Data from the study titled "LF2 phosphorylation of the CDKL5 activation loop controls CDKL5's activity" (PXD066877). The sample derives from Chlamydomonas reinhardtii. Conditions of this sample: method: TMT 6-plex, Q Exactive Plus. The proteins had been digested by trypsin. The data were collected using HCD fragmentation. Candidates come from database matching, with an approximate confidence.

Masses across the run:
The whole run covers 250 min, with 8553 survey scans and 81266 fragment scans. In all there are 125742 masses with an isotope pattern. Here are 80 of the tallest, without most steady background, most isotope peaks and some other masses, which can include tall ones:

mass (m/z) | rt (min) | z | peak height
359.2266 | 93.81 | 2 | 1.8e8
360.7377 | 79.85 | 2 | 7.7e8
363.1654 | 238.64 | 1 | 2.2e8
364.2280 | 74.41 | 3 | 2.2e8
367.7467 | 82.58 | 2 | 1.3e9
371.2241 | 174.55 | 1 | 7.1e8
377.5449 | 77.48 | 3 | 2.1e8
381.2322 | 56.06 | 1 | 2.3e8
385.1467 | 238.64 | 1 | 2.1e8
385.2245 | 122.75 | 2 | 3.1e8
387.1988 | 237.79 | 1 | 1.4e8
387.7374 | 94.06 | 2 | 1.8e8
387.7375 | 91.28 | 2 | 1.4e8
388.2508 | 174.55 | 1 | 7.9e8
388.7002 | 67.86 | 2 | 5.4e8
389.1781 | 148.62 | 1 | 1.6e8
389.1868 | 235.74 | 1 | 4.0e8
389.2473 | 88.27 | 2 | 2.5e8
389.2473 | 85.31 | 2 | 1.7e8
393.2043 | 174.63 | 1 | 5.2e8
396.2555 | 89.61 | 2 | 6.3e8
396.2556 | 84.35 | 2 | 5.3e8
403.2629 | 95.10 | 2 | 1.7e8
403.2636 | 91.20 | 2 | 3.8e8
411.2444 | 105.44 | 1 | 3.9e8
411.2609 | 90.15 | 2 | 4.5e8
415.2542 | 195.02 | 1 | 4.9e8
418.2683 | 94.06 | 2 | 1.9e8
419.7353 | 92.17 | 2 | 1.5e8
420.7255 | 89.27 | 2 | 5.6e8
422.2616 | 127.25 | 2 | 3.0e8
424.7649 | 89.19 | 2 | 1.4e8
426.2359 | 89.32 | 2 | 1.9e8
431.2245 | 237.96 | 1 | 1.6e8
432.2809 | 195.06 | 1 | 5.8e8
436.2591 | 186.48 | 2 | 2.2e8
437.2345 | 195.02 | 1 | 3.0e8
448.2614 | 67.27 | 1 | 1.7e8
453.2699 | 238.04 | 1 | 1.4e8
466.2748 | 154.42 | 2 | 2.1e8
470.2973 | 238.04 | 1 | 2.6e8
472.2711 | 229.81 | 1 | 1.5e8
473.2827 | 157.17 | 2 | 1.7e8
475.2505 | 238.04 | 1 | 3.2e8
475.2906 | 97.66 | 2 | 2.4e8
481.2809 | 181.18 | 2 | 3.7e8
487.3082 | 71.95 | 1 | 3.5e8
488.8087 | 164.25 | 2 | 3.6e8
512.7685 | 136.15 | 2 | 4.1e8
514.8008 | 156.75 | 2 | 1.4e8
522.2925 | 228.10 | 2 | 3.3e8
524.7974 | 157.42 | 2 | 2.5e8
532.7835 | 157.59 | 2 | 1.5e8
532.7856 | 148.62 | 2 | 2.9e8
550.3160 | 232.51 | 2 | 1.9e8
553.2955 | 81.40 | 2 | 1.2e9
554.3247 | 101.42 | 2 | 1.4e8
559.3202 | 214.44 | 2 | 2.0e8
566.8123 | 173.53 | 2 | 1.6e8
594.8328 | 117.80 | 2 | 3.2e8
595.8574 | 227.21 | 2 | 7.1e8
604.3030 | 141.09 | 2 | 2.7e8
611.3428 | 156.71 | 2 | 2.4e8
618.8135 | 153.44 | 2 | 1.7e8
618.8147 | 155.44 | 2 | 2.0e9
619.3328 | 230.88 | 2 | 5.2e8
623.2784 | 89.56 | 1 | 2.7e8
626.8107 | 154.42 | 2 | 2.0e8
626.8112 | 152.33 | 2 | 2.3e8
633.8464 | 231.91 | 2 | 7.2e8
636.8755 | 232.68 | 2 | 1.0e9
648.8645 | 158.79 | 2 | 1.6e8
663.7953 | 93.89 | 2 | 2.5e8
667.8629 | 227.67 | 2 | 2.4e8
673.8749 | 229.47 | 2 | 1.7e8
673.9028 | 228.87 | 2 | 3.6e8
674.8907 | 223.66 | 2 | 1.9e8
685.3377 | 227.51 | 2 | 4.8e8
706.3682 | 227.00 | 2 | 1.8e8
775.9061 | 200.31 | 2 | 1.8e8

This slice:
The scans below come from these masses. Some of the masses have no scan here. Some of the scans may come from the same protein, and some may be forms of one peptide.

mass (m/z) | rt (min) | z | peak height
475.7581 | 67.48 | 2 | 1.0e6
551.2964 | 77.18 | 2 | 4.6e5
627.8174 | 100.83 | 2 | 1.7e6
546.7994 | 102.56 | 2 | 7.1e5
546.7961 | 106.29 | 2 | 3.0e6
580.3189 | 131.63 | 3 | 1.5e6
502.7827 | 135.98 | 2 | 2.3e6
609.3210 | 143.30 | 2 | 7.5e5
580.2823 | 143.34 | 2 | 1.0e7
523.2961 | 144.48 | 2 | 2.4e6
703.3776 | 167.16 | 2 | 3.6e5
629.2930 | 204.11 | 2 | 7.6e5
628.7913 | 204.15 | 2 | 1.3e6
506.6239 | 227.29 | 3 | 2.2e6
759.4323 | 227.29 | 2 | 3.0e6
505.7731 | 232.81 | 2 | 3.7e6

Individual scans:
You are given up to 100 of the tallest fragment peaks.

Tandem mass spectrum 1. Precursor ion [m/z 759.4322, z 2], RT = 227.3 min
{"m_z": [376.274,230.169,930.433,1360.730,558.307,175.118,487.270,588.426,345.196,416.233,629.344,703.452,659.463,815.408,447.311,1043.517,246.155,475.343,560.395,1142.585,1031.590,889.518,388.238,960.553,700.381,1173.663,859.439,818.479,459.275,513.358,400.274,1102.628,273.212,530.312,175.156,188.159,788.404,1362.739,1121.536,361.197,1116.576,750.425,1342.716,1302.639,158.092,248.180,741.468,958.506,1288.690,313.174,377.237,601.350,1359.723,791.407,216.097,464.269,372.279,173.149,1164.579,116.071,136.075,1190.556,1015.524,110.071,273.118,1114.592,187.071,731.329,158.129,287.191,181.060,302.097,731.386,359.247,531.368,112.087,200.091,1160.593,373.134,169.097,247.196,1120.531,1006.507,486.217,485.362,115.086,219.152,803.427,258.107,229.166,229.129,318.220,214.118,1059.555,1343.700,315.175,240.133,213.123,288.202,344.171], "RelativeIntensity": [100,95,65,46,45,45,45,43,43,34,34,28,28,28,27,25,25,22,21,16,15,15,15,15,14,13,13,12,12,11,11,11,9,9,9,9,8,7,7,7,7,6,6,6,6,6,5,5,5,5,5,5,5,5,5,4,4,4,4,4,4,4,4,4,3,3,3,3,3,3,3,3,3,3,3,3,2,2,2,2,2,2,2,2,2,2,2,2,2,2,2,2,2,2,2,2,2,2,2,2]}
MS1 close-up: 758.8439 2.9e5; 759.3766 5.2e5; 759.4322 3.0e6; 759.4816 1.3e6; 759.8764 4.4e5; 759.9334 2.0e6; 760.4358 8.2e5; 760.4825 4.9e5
Peak assignments: 376.274 -> y1 | 475.343 -> y2 | 588.426 -> y3 | 703.452 -> y4 | 818.479 -> y5 | 889.518 -> y6 | 960.553 -> y7 | 1031.590 -> y8 | 1102.628 -> y9 | 1173.663 -> y10 | 345.196 -> b1 | 416.233 -> b2 | 487.270 -> b3 | 558.307 -> b4 | 629.344 -> b5 | 700.381 -> b6 | 815.408 -> b7 | 930.433 -> b8 | 1043.517 -> b9 | 1142.585 -> b10 | 359.247 -> y1-NH3 | 388.238 -> a2 | 459.275 -> a3 | 530.312 -> a4 | 601.350 -> a5 | 1015.524 -> a9 | 1114.592 -> a10 | 750.425 -> p-H2O²⁺ | 187.071 -> int AD | 214.118 -> int AAA | 258.107 -> int AAD | 302.097 -> int ADD | 373.134 -> int AADD | 230.169 -> tag ion
Shortlist: {"(+229.16)-DAAAAADDLVK(+229.16)": "99%"}

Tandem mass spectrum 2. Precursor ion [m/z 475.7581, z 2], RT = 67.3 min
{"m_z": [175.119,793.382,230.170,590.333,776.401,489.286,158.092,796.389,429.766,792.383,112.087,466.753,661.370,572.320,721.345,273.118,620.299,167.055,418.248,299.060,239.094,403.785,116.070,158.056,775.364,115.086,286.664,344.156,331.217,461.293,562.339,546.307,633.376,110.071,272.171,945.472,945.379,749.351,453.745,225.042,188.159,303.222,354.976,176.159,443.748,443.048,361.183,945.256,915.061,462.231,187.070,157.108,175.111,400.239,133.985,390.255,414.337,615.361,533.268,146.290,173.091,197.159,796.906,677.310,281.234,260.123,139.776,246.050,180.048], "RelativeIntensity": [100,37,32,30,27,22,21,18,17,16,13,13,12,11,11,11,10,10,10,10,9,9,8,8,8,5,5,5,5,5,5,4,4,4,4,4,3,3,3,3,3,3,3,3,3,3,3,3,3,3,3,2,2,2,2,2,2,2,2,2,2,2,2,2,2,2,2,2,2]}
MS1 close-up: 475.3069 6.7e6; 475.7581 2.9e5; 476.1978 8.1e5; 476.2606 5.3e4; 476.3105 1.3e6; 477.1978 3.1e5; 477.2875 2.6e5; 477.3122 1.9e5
Peak assignments: 175.119 -> y1 | 361.183 -> y3 | 462.231 -> y4 | 533.268 -> y5 | 620.299 -> y6 | 331.217 -> b1 | 418.248 -> b2 | 489.286 -> b3 | 590.333 -> b4 | 661.370 -> b5 | 776.401 -> b6 | 157.108 -> y1-H2O | 158.092 -> y1-NH3 | 273.118 -> y2-NH3 | 344.156 -> y3-NH3 | 400.239 -> b2-H2O | 572.320 -> b4-H2O | 303.222 -> a1 | 390.255 -> a2 | 461.293 -> a3 | 562.339 -> a4 | 633.376 -> a5 | 466.753 -> p-H2O²⁺ | 173.091 -> int AT | 187.070 -> int AD | 260.123 -> int SAT | 112.087 -> immonium R-NH3 | 230.170 -> tag ion
Shortlist: {"(+229.16)-TSATADR": "99%"}

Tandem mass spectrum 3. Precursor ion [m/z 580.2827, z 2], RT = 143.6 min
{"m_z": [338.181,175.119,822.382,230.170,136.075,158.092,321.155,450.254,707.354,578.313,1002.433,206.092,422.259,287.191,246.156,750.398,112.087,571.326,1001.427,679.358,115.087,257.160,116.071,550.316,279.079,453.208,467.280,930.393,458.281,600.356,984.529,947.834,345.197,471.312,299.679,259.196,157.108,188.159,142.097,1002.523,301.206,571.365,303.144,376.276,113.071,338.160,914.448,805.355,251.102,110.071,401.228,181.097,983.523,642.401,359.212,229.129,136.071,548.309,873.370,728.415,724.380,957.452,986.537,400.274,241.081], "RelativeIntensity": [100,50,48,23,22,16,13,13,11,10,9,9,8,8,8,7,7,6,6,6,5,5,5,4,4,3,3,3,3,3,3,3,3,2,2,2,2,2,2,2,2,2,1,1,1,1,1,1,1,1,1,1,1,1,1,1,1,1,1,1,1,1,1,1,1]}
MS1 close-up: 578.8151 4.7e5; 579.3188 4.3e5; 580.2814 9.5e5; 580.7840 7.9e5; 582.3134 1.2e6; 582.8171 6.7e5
Peak assignments: 175.119 -> y1 | 338.181 -> y2 | 453.208 -> y3 | 873.370 -> y6 | 287.191 -> b1 | 450.254 -> b2 | 578.313 -> b3 | 707.354 -> b4 | 822.382 -> b5 | 157.108 -> y1-H2O | 158.092 -> y1-NH3 | 321.155 -> y2-NH3 | 805.355 -> b5-NH3 | 259.196 -> a1 | 422.259 -> a2 | 550.316 -> a3 | 679.358 -> a4 | 112.087 -> immonium R-NH3 | 136.075 -> immonium Y | 230.170 -> tag ion
Shortlist: {"(+229.16)-GYQEDYR": "99%"}

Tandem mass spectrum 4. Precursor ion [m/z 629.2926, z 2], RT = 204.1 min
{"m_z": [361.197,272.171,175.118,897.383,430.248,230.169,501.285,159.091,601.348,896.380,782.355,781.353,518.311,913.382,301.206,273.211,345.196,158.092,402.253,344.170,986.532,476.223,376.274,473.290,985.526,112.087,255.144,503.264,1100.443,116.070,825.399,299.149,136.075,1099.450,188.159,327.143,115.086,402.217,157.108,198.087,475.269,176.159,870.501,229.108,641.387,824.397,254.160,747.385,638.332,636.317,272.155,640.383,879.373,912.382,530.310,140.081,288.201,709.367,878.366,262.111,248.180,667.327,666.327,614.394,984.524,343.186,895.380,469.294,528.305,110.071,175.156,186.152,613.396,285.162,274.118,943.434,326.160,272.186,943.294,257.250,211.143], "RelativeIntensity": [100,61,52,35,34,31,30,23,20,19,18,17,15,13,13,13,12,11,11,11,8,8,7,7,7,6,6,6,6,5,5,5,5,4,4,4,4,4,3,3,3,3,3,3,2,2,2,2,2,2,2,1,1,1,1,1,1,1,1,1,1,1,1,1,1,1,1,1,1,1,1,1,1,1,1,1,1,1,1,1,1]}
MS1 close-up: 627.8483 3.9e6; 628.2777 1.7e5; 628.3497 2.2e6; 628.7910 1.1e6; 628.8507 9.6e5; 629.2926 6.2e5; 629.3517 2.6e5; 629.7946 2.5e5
Peak assignments: 175.118 -> y1 | 361.197 -> y2 | 476.223 -> y3 | 912.382 -> y7 | 345.196 -> b1 | 402.217 -> b2 | 503.264 -> b3 | 666.327 -> b4 | 781.353 -> b5 | 896.380 -> b6 | 157.108 -> y1-H2O | 158.092 -> y1-NH3 | 343.186 -> y2-H2O | 344.170 -> y2-NH3 | 878.366 -> b6-H2O | 475.269 -> a3 | 638.332 -> a4 | 112.087 -> immonium R-NH3 | 136.075 -> immonium Y | 159.091 -> immonium W | 230.169 -> tag ion | 667.327 -> b4 iso1 | 782.355 -> b5 iso1 | 879.373 -> b6-H2O iso1 | 897.383 -> b6 iso1 | 913.382 -> y7 iso1
Shortlist: {"(+229.16)-DGTYDDWR via the M+1 peak": "99%"}

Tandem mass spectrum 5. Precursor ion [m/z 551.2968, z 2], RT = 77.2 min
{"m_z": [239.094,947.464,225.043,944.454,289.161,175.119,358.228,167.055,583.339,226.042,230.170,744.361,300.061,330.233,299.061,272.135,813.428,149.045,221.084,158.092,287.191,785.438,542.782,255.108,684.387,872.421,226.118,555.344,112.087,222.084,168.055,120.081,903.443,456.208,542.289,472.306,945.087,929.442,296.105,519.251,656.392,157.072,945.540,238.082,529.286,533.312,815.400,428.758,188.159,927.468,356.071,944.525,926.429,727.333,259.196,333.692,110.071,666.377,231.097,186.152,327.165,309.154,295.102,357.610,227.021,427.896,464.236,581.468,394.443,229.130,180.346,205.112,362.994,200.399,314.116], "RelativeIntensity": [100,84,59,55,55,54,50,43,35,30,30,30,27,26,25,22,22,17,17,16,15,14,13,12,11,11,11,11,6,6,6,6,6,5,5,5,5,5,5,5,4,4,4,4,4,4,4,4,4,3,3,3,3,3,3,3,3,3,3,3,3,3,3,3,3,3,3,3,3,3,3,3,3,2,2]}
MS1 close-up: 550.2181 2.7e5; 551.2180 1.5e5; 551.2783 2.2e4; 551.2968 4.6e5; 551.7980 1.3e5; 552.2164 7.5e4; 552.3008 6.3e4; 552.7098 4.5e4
Peak assignments: 175.119 -> y1 | 289.161 -> y2 | 519.251 -> y4 | 744.361 -> y6 | 815.400 -> y7 | 287.191 -> b1 | 358.228 -> b2 | 583.339 -> b4 | 684.387 -> b5 | 813.428 -> b6 | 927.468 -> b7 | 158.092 -> y1-NH3 | 272.135 -> y2-NH3 | 727.333 -> y6-NH3 | 666.377 -> b5-H2O | 259.196 -> a1 | 330.233 -> a2 | 555.344 -> a4 | 656.392 -> a5 | 785.438 -> a6 | 542.289 -> p-H2O²⁺ | 542.782 -> p-NH3²⁺ | 309.154 -> int PQT-H2O | 327.165 -> int PQT | 456.208 -> int PQTE | 112.087 -> immonium R-NH3 | 230.170 -> tag ion
Shortlist: {"(+229.16)-GAPQTENR": "99%"}

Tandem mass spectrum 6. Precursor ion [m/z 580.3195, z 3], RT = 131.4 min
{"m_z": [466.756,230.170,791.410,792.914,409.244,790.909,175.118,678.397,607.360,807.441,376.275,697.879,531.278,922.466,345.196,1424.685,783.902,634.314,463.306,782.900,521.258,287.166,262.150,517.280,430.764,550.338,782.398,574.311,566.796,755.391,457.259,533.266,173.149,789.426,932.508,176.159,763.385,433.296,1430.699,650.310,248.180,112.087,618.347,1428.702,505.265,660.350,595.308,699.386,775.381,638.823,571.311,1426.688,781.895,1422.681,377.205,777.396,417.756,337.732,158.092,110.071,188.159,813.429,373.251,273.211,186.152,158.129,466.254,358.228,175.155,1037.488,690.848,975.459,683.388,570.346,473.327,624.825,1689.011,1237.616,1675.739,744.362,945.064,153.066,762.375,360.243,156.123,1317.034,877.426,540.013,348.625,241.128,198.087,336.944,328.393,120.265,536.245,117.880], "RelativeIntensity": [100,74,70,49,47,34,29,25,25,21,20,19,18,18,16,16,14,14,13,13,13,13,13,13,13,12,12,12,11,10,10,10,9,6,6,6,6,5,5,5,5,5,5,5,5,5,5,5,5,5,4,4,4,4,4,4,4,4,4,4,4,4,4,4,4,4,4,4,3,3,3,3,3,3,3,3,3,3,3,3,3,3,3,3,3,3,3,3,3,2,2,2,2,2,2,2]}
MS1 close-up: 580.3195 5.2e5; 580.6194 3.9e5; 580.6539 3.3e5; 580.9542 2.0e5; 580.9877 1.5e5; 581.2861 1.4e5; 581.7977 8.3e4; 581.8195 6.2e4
Peak assignments: 376.275 -> y1 | 463.306 -> y2 | 550.338 -> y3 | 607.360 -> y4 | 678.397 -> y5 | 807.441 -> y6 | 922.466 -> y7 | 1037.488 -> y8 | 697.879 -> y9²⁺ | 345.196 -> b1 | 409.244 -> b3²⁺ | 932.508 -> b4 | 466.756 -> b4²⁺ | 531.278 -> b5²⁺ | 566.796 -> b6²⁺ | 595.308 -> b7²⁺ | 638.823 -> b8²⁺ | 789.426 -> y6-H2O | 574.311 -> p-H2O³⁺ | 230.170 -> tag ion
Shortlist: {"(+229.16)-DK(+229.16)DDEAGSSK(+229.16)": "99%"}

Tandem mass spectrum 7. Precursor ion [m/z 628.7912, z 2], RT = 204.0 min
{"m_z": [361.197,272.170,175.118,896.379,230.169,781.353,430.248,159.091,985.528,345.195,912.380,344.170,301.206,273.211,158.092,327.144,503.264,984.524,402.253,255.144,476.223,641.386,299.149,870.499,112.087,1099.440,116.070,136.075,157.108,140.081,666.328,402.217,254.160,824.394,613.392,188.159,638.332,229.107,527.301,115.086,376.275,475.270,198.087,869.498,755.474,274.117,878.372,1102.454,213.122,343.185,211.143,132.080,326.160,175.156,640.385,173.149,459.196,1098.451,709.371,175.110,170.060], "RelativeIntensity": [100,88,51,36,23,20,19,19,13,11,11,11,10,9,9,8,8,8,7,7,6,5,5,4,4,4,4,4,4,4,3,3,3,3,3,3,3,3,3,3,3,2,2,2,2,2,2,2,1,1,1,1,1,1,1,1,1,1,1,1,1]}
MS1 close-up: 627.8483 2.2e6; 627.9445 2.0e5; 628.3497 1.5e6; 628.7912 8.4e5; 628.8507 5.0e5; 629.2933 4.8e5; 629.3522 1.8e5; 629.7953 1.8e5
Peak assignments: 175.118 -> y1 | 361.197 -> y2 | 476.223 -> y3 | 912.380 -> y7 | 345.195 -> b1 | 402.217 -> b2 | 503.264 -> b3 | 666.328 -> b4 | 781.353 -> b5 | 896.379 -> b6 | 157.108 -> y1-H2O | 158.092 -> y1-NH3 | 343.185 -> y2-H2O | 344.170 -> y2-NH3 | 459.196 -> y3-NH3 | 878.372 -> b6-H2O | 475.270 -> a3 | 638.332 -> a4 | 112.087 -> immonium R-NH3 | 136.075 -> immonium Y | 159.091 -> immonium W | 230.169 -> tag ion
Shortlist: {"(+229.16)-DGTYDDWR": "99%"}

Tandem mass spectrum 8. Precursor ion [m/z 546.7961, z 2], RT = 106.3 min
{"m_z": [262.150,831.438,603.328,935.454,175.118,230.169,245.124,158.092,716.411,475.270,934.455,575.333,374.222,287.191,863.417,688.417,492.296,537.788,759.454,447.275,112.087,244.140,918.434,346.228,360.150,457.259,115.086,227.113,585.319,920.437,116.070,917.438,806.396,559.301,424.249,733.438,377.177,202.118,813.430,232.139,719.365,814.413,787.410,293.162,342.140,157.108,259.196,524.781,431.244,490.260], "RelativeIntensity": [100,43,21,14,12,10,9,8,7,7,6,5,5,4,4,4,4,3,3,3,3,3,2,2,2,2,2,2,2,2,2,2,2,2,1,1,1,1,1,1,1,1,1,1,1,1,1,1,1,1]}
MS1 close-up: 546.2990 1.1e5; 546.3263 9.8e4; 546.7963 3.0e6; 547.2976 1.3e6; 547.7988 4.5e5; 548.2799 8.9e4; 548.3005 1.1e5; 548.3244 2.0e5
Peak assignments: 175.118 -> y1 | 262.150 -> y2 | 377.177 -> y3 | 490.260 -> y4 | 719.365 -> y6 | 806.396 -> y7 | 287.191 -> b1 | 374.222 -> b2 | 475.270 -> b3 | 603.328 -> b4 | 716.411 -> b5 | 831.438 -> b6 | 157.108 -> y1-H2O | 158.092 -> y1-NH3 | 244.140 -> y2-H2O | 245.124 -> y2-NH3 | 360.150 -> y3-NH3 | 457.259 -> b3-H2O | 585.319 -> b4-H2O | 813.430 -> b6-H2O | 814.413 -> b6-NH3 | 259.196 -> a1 | 346.228 -> a2 | 447.275 -> a3 | 575.333 -> a4 | 688.417 -> a5 | 537.788 -> p-H2O²⁺ | 112.087 -> immonium R-NH3 | 230.169 -> tag ion
Shortlist: {"(+229.16)-GSTQLDSR": "99%"}

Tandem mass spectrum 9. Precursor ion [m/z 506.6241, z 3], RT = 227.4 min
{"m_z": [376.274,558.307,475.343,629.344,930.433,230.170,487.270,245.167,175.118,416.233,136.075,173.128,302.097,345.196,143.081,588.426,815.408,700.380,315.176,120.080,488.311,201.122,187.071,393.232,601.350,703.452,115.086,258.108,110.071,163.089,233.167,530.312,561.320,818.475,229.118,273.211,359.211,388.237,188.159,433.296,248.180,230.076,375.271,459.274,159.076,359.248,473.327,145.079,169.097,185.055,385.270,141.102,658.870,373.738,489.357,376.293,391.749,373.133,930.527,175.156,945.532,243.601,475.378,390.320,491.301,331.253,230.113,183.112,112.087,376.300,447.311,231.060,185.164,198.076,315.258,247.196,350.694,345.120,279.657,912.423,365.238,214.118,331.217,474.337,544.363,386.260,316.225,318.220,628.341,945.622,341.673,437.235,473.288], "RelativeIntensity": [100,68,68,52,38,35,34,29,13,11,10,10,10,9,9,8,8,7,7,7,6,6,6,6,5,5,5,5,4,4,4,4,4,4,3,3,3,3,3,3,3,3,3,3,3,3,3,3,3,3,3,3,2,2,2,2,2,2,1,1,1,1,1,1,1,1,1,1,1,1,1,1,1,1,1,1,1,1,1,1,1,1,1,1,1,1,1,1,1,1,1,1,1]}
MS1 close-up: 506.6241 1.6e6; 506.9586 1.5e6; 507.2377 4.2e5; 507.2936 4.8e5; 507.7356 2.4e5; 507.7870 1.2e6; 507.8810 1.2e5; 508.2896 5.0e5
Same neutral mass as scan 1, in a different charge state and at about the same time. The peaks in common include scan 1's b6, b7, b8, y1, y2, y3, y4 and y5.
Peak assignments: 376.274 -> y1 | 475.343 -> y2 | 588.426 -> y3 | 703.452 -> y4 | 818.475 -> y5 | 345.196 -> b1 | 416.233 -> b2 | 487.270 -> b3 | 558.307 -> b4 | 629.344 -> b5 | 700.380 -> b6 | 815.408 -> b7 | 930.433 -> b8 | 359.248 -> y1-NH3 | 912.423 -> b8-H2O | 388.237 -> a2 | 459.274 -> a3 | 530.312 -> a4 | 601.350 -> a5 | 115.086 -> int AA-CO | 143.081 -> int AA | 159.076 -> int AD-CO | 187.071 -> int AD | 201.122 -> int DL-CO | 214.118 -> int AAA | 229.118 -> int DL | 231.060 -> int DD | 258.108 -> int AAD | 302.097 -> int ADD | 373.133 -> int AADD | 230.170 -> tag ion
Shortlist: {"(+229.16)-DAAAAADDLVK(+229.16)": "99%"}

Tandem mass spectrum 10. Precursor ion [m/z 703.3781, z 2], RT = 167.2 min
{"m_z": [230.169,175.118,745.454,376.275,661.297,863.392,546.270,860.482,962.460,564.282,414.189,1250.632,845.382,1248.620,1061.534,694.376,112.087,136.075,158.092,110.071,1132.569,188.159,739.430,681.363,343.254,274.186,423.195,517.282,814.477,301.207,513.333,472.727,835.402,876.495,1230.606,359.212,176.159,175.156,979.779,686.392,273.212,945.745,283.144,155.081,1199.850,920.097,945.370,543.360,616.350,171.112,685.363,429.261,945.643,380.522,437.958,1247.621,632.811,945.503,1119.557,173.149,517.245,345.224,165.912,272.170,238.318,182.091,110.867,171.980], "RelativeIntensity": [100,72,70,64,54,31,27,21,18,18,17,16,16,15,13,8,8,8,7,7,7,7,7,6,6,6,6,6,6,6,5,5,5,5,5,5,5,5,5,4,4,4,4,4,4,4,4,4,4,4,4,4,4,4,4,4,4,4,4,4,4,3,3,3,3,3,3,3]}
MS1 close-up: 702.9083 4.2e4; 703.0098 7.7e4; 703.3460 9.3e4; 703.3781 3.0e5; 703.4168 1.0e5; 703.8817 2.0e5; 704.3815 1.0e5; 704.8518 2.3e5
Peak assignments: 175.118 -> y1 | 274.186 -> y2 | 345.224 -> y3 | 543.360 -> y5 | 745.454 -> y7 | 860.482 -> y8 | 1119.557 -> y11 | 546.270 -> b4 | 661.297 -> b5 | 863.392 -> b7 | 962.460 -> b8 | 1061.534 -> b9 | 1132.569 -> b10 | 158.092 -> y1-NH3 | 845.382 -> b7-H2O | 835.402 -> a7 | 694.376 -> p-H2O²⁺ | 171.112 -> int VA | 112.087 -> immonium R-NH3 | 230.169 -> tag ion
Shortlist: {"(+229.16)-GSGDN(+0.98)TTVVAVR": "99%"}

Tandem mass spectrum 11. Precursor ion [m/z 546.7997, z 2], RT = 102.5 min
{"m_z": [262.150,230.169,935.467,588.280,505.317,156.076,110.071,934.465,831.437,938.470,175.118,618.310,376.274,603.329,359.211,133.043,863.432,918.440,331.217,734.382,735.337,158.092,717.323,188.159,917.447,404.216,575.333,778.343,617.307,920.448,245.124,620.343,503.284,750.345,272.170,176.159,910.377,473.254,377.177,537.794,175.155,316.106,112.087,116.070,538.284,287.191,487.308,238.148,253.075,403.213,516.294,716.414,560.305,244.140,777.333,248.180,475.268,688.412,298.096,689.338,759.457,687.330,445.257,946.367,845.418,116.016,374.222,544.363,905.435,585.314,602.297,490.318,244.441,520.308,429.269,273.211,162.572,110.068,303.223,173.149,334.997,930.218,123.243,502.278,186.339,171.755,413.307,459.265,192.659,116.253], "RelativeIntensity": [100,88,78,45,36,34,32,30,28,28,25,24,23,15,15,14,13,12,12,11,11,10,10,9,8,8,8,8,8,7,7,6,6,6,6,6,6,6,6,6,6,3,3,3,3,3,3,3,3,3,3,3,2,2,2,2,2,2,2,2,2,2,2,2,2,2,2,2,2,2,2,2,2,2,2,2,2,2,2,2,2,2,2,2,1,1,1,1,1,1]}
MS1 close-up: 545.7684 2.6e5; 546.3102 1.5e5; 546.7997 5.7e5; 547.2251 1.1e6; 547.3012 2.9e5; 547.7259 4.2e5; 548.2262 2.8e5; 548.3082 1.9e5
The same precursor as scan 8, but 4 min earlier. Shared peaks include scan 8's b2, b3, b4, b5, b6, y1, y2 and y3.
Peak assignments: 175.118 -> y1 | 262.150 -> y2 | 377.177 -> y3 | 287.191 -> b1 | 374.222 -> b2 | 475.268 -> b3 | 603.329 -> b4 | 716.414 -> b5 | 831.437 -> b6 | 158.092 -> y1-NH3 | 244.140 -> y2-H2O | 245.124 -> y2-NH3 | 585.314 -> b4-H2O | 575.333 -> a4 | 688.412 -> a5 | 537.794 -> p-H2O²⁺ | 538.284 -> p-NH3²⁺ | 112.087 -> immonium R-NH3 | 230.169 -> tag ion
Shortlist: {"(+229.16)-GSTQLDSR": "90%"}

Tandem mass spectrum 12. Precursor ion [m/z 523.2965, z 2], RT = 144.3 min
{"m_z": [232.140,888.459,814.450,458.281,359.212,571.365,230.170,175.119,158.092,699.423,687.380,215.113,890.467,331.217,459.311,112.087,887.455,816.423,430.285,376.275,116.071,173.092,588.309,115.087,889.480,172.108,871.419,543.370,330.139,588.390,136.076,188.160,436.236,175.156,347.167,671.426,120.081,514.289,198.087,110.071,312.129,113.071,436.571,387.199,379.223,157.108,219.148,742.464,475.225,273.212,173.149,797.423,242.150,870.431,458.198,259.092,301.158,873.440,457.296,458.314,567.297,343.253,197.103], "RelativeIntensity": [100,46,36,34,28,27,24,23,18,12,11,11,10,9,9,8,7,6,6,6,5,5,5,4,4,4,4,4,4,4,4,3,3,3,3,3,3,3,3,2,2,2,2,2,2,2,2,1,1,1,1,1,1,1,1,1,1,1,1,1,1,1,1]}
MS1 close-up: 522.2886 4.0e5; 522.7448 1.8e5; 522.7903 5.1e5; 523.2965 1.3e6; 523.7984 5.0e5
Peak assignments: 175.119 -> y1 | 232.140 -> y2 | 347.167 -> y3 | 475.225 -> y4 | 588.309 -> y5 | 687.380 -> y6 | 359.212 -> b1 | 458.281 -> b2 | 571.365 -> b3 | 699.423 -> b4 | 814.450 -> b5 | 157.108 -> y1-H2O | 158.092 -> y1-NH3 | 215.113 -> y2-NH3 | 330.139 -> y3-NH3 | 458.198 -> y4-NH3 | 797.423 -> b5-NH3 | 331.217 -> a1 | 430.285 -> a2 | 543.370 -> a3 | 671.426 -> a4 | 514.289 -> p-H2O²⁺ | 242.150 -> int LQ | 112.087 -> immonium R-NH3 | 230.170 -> tag ion
Shortlist: {"(+229.16)-EVLQDGR": "99%"}

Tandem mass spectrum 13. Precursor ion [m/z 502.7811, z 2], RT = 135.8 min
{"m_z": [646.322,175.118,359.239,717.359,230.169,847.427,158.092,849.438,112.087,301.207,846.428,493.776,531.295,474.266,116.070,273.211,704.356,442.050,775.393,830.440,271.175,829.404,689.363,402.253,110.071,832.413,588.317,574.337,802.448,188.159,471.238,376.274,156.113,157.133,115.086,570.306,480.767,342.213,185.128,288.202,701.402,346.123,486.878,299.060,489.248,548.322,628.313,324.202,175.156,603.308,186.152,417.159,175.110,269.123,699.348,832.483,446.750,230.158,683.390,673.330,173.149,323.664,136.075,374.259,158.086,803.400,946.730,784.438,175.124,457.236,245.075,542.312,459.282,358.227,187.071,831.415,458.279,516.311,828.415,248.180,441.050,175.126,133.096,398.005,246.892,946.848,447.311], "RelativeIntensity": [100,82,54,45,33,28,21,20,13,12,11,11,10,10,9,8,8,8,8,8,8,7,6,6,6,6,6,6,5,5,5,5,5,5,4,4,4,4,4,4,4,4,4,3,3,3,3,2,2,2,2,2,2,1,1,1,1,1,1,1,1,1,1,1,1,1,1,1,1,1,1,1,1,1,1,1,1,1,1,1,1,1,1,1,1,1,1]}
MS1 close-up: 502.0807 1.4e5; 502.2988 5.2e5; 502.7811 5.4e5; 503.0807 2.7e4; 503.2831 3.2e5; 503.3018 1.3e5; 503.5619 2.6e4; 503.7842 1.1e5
Peak assignments: 175.118 -> y1 | 288.202 -> y2 | 359.239 -> y3 | 474.266 -> y4 | 603.308 -> y5 | 704.356 -> y6 | 301.207 -> b1 | 402.253 -> b2 | 531.295 -> b3 | 646.322 -> b4 | 717.359 -> b5 | 830.440 -> b6 | 158.092 -> y1-NH3 | 271.175 -> y2-NH3 | 342.213 -> y3-NH3 | 457.236 -> y4-NH3 | 628.313 -> b4-H2O | 699.348 -> b5-H2O | 273.211 -> a1 | 374.259 -> a2 | 689.363 -> a5 | 802.448 -> a6 | 493.776 -> p-H2O²⁺ | 157.133 -> int AL-CO | 185.128 -> int AL | 187.071 -> int DA | 245.075 -> int ED | 346.123 -> int TED | 417.159 -> int TEDA | 112.087 -> immonium R-NH3 | 230.169 -> tag ion
Shortlist: {"(+229.16)-ATEDALR": "99%"}

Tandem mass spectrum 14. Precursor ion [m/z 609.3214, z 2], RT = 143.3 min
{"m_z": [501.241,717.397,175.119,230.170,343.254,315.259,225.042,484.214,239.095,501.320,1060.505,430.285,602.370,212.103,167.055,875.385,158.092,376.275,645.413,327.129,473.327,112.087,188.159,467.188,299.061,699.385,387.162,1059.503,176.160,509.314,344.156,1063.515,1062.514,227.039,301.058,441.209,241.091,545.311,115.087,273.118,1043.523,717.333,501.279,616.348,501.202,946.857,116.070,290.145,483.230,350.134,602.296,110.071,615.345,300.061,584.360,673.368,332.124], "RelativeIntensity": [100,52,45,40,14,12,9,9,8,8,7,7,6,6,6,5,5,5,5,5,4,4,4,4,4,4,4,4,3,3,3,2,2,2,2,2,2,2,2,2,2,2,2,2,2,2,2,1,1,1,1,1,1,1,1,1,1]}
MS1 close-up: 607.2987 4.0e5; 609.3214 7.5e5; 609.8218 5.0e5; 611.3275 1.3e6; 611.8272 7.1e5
Peak assignments: 175.119 -> y1 | 290.145 -> y2 | 501.241 -> y4 | 875.385 -> y8 | 343.254 -> b1 | 430.285 -> b2 | 501.320 -> b3 | 602.370 -> b4 | 717.397 -> b5 | 1043.523 -> b8 | 158.092 -> y1-NH3 | 273.118 -> y2-NH3 | 387.162 -> y3-NH3 | 483.230 -> y4-H2O | 484.214 -> y4-NH3 | 584.360 -> b4-H2O | 699.385 -> b5-H2O | 315.259 -> a1 | 473.327 -> a3 | 212.103 -> int PN | 327.129 -> int DPN | 112.087 -> immonium R-NH3 | 230.170 -> tag ion
Shortlist: {"(+229.16)-ISATDPNDR": "99%"}

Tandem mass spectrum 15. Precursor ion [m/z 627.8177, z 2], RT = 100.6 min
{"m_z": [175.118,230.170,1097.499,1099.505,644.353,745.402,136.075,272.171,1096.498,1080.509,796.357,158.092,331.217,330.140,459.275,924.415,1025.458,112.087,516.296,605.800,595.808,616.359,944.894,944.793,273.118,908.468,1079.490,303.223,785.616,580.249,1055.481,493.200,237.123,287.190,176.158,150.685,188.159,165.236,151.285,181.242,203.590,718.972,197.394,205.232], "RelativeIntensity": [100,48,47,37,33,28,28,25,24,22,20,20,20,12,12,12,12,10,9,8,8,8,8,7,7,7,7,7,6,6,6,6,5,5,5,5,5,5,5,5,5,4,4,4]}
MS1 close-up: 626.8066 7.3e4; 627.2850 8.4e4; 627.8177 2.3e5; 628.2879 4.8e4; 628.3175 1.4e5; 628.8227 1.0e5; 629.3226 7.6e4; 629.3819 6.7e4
Peak assignments: 175.118 -> y1 | 796.357 -> y7 | 924.415 -> y8 | 331.217 -> b1 | 459.275 -> b2 | 516.296 -> b3 | 644.353 -> b4 | 745.402 -> b5 | 908.468 -> b6 | 1080.509 -> b8 | 158.092 -> y1-NH3 | 273.118 -> y2-NH3 | 330.140 -> y3-NH3 | 493.200 -> y4-NH3 | 303.223 -> a1 | 616.359 -> a4 | 112.087 -> immonium R-NH3 | 136.075 -> immonium Y | 230.170 -> tag ion
Shortlist: {"(+229.16)-TQGQTYGDR": "95%"}

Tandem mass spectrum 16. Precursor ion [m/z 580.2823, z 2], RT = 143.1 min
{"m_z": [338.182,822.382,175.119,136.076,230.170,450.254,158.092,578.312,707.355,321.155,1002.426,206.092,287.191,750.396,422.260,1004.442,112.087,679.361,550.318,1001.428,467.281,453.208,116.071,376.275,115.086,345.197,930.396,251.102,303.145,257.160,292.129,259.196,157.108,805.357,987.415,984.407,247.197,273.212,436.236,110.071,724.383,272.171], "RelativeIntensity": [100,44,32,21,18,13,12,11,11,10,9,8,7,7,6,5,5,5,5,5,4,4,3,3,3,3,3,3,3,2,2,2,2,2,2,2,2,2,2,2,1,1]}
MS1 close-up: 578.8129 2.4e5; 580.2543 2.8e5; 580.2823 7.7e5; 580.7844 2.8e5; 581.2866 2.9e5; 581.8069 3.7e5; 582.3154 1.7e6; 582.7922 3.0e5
Same precursor as scan 3. Recurring here: that scan's b1, b2, b3, b4, b5, y1, y2 and y3.
Peak assignments: 175.119 -> y1 | 338.182 -> y2 | 453.208 -> y3 | 287.191 -> b1 | 450.254 -> b2 | 578.312 -> b3 | 707.355 -> b4 | 822.382 -> b5 | 157.108 -> y1-H2O | 158.092 -> y1-NH3 | 321.155 -> y2-NH3 | 805.357 -> b5-NH3 | 259.196 -> a1 | 422.260 -> a2 | 550.318 -> a3 | 679.361 -> a4 | 292.129 -> int YQ | 112.087 -> immonium R-NH3 | 136.076 -> immonium Y | 230.170 -> tag ion
Shortlist: {"(+229.16)-GYQEDYR": "99%"}

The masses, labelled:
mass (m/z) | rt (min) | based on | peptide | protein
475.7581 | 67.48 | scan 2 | (+229.16)-TSATADR | DUF924 domain-containing protein (A0A2K3DJU8)
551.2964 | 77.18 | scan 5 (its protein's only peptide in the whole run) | (+229.16)-GAPQTENR | Uncharacterized protein (A0A2K3D5Y3) (rests on one peptide)
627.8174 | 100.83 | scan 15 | (+229.16)-TQGQTYGDR | Uncharacterized protein (A0A2K3DR91)
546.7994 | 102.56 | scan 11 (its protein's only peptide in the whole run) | (+229.16)-GSTQLDSR | Uncharacterized protein (A8IRJ4) (rests on one peptide)
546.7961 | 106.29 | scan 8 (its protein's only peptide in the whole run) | (+229.16)-GSTQLDSR | Uncharacterized protein (A8IRJ4) (rests on one peptide)
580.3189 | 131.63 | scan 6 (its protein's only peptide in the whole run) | (+229.16)-DK(+229.16)DDEAGSSK(+229.16) | Protein kinase domain-containing protein (A0A2K3D2I5) (rests on one peptide)
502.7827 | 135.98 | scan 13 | (+229.16)-ATEDALR | Uncharacterized protein (A0A2K3DR91)
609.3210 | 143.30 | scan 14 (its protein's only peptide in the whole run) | (+229.16)-ISATDPNDR | Protein kinase domain-containing protein (A0A2K3D029) (rests on one peptide)
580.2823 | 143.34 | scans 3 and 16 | (+229.16)-GYQEDYR | PPM-type phosphatase domain-containing protein (A0A2K3DGC8)
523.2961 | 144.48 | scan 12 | (+229.16)-EVLQDGR | Cytochrome P450 (A0A2K3E587)
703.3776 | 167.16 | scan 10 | (+229.16)-GSGDN(+0.98)TTVVAVR | PPM-type phosphatase domain-containing protein (A0A2K3DGC8)
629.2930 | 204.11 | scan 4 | (+229.16)-DGTYDDWR via the M+1 peak | DUF924 domain-containing protein (A0A2K3DJU8)
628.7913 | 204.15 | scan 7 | (+229.16)-DGTYDDWR | DUF924 domain-containing protein (A0A2K3DJU8)
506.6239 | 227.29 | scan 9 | (+229.16)-DAAAAADDLVK(+229.16) | Cytochrome P450 (A0A2K3E587)
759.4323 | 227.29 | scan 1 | (+229.16)-DAAAAADDLVK(+229.16) | Cytochrome P450 (A0A2K3E587)
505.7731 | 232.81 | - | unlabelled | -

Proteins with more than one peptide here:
- Scans 1, 9 and 12: 2 peptides of Cytochrome P450 (CHLRE_01g007950v5, A0A2K3E587). These scans cover residues 50-56 and 179-189 of its 400 residues.
- Scans 2, 4 and 7: 2 peptides of DUF924 domain-containing protein (CHLRE_07g329650v5, A0A2K3DJU8). These scans cover residues 2-8 and 61-68 of its 214 residues.
- Scans 3, 10 and 16: 2 peptides of PPM-type phosphatase domain-containing protein (CHLRE_08g358616v5, A0A2K3DGC8). These scans cover residues 497-503 and 754-765 of its 776 residues.
- Scans 13 and 15: 2 peptides of Uncharacterized protein (CHLRE_06g305251v5, A0A2K3DR91). These scans cover residues 236-244 and 1523-1529 of its 1808 residues.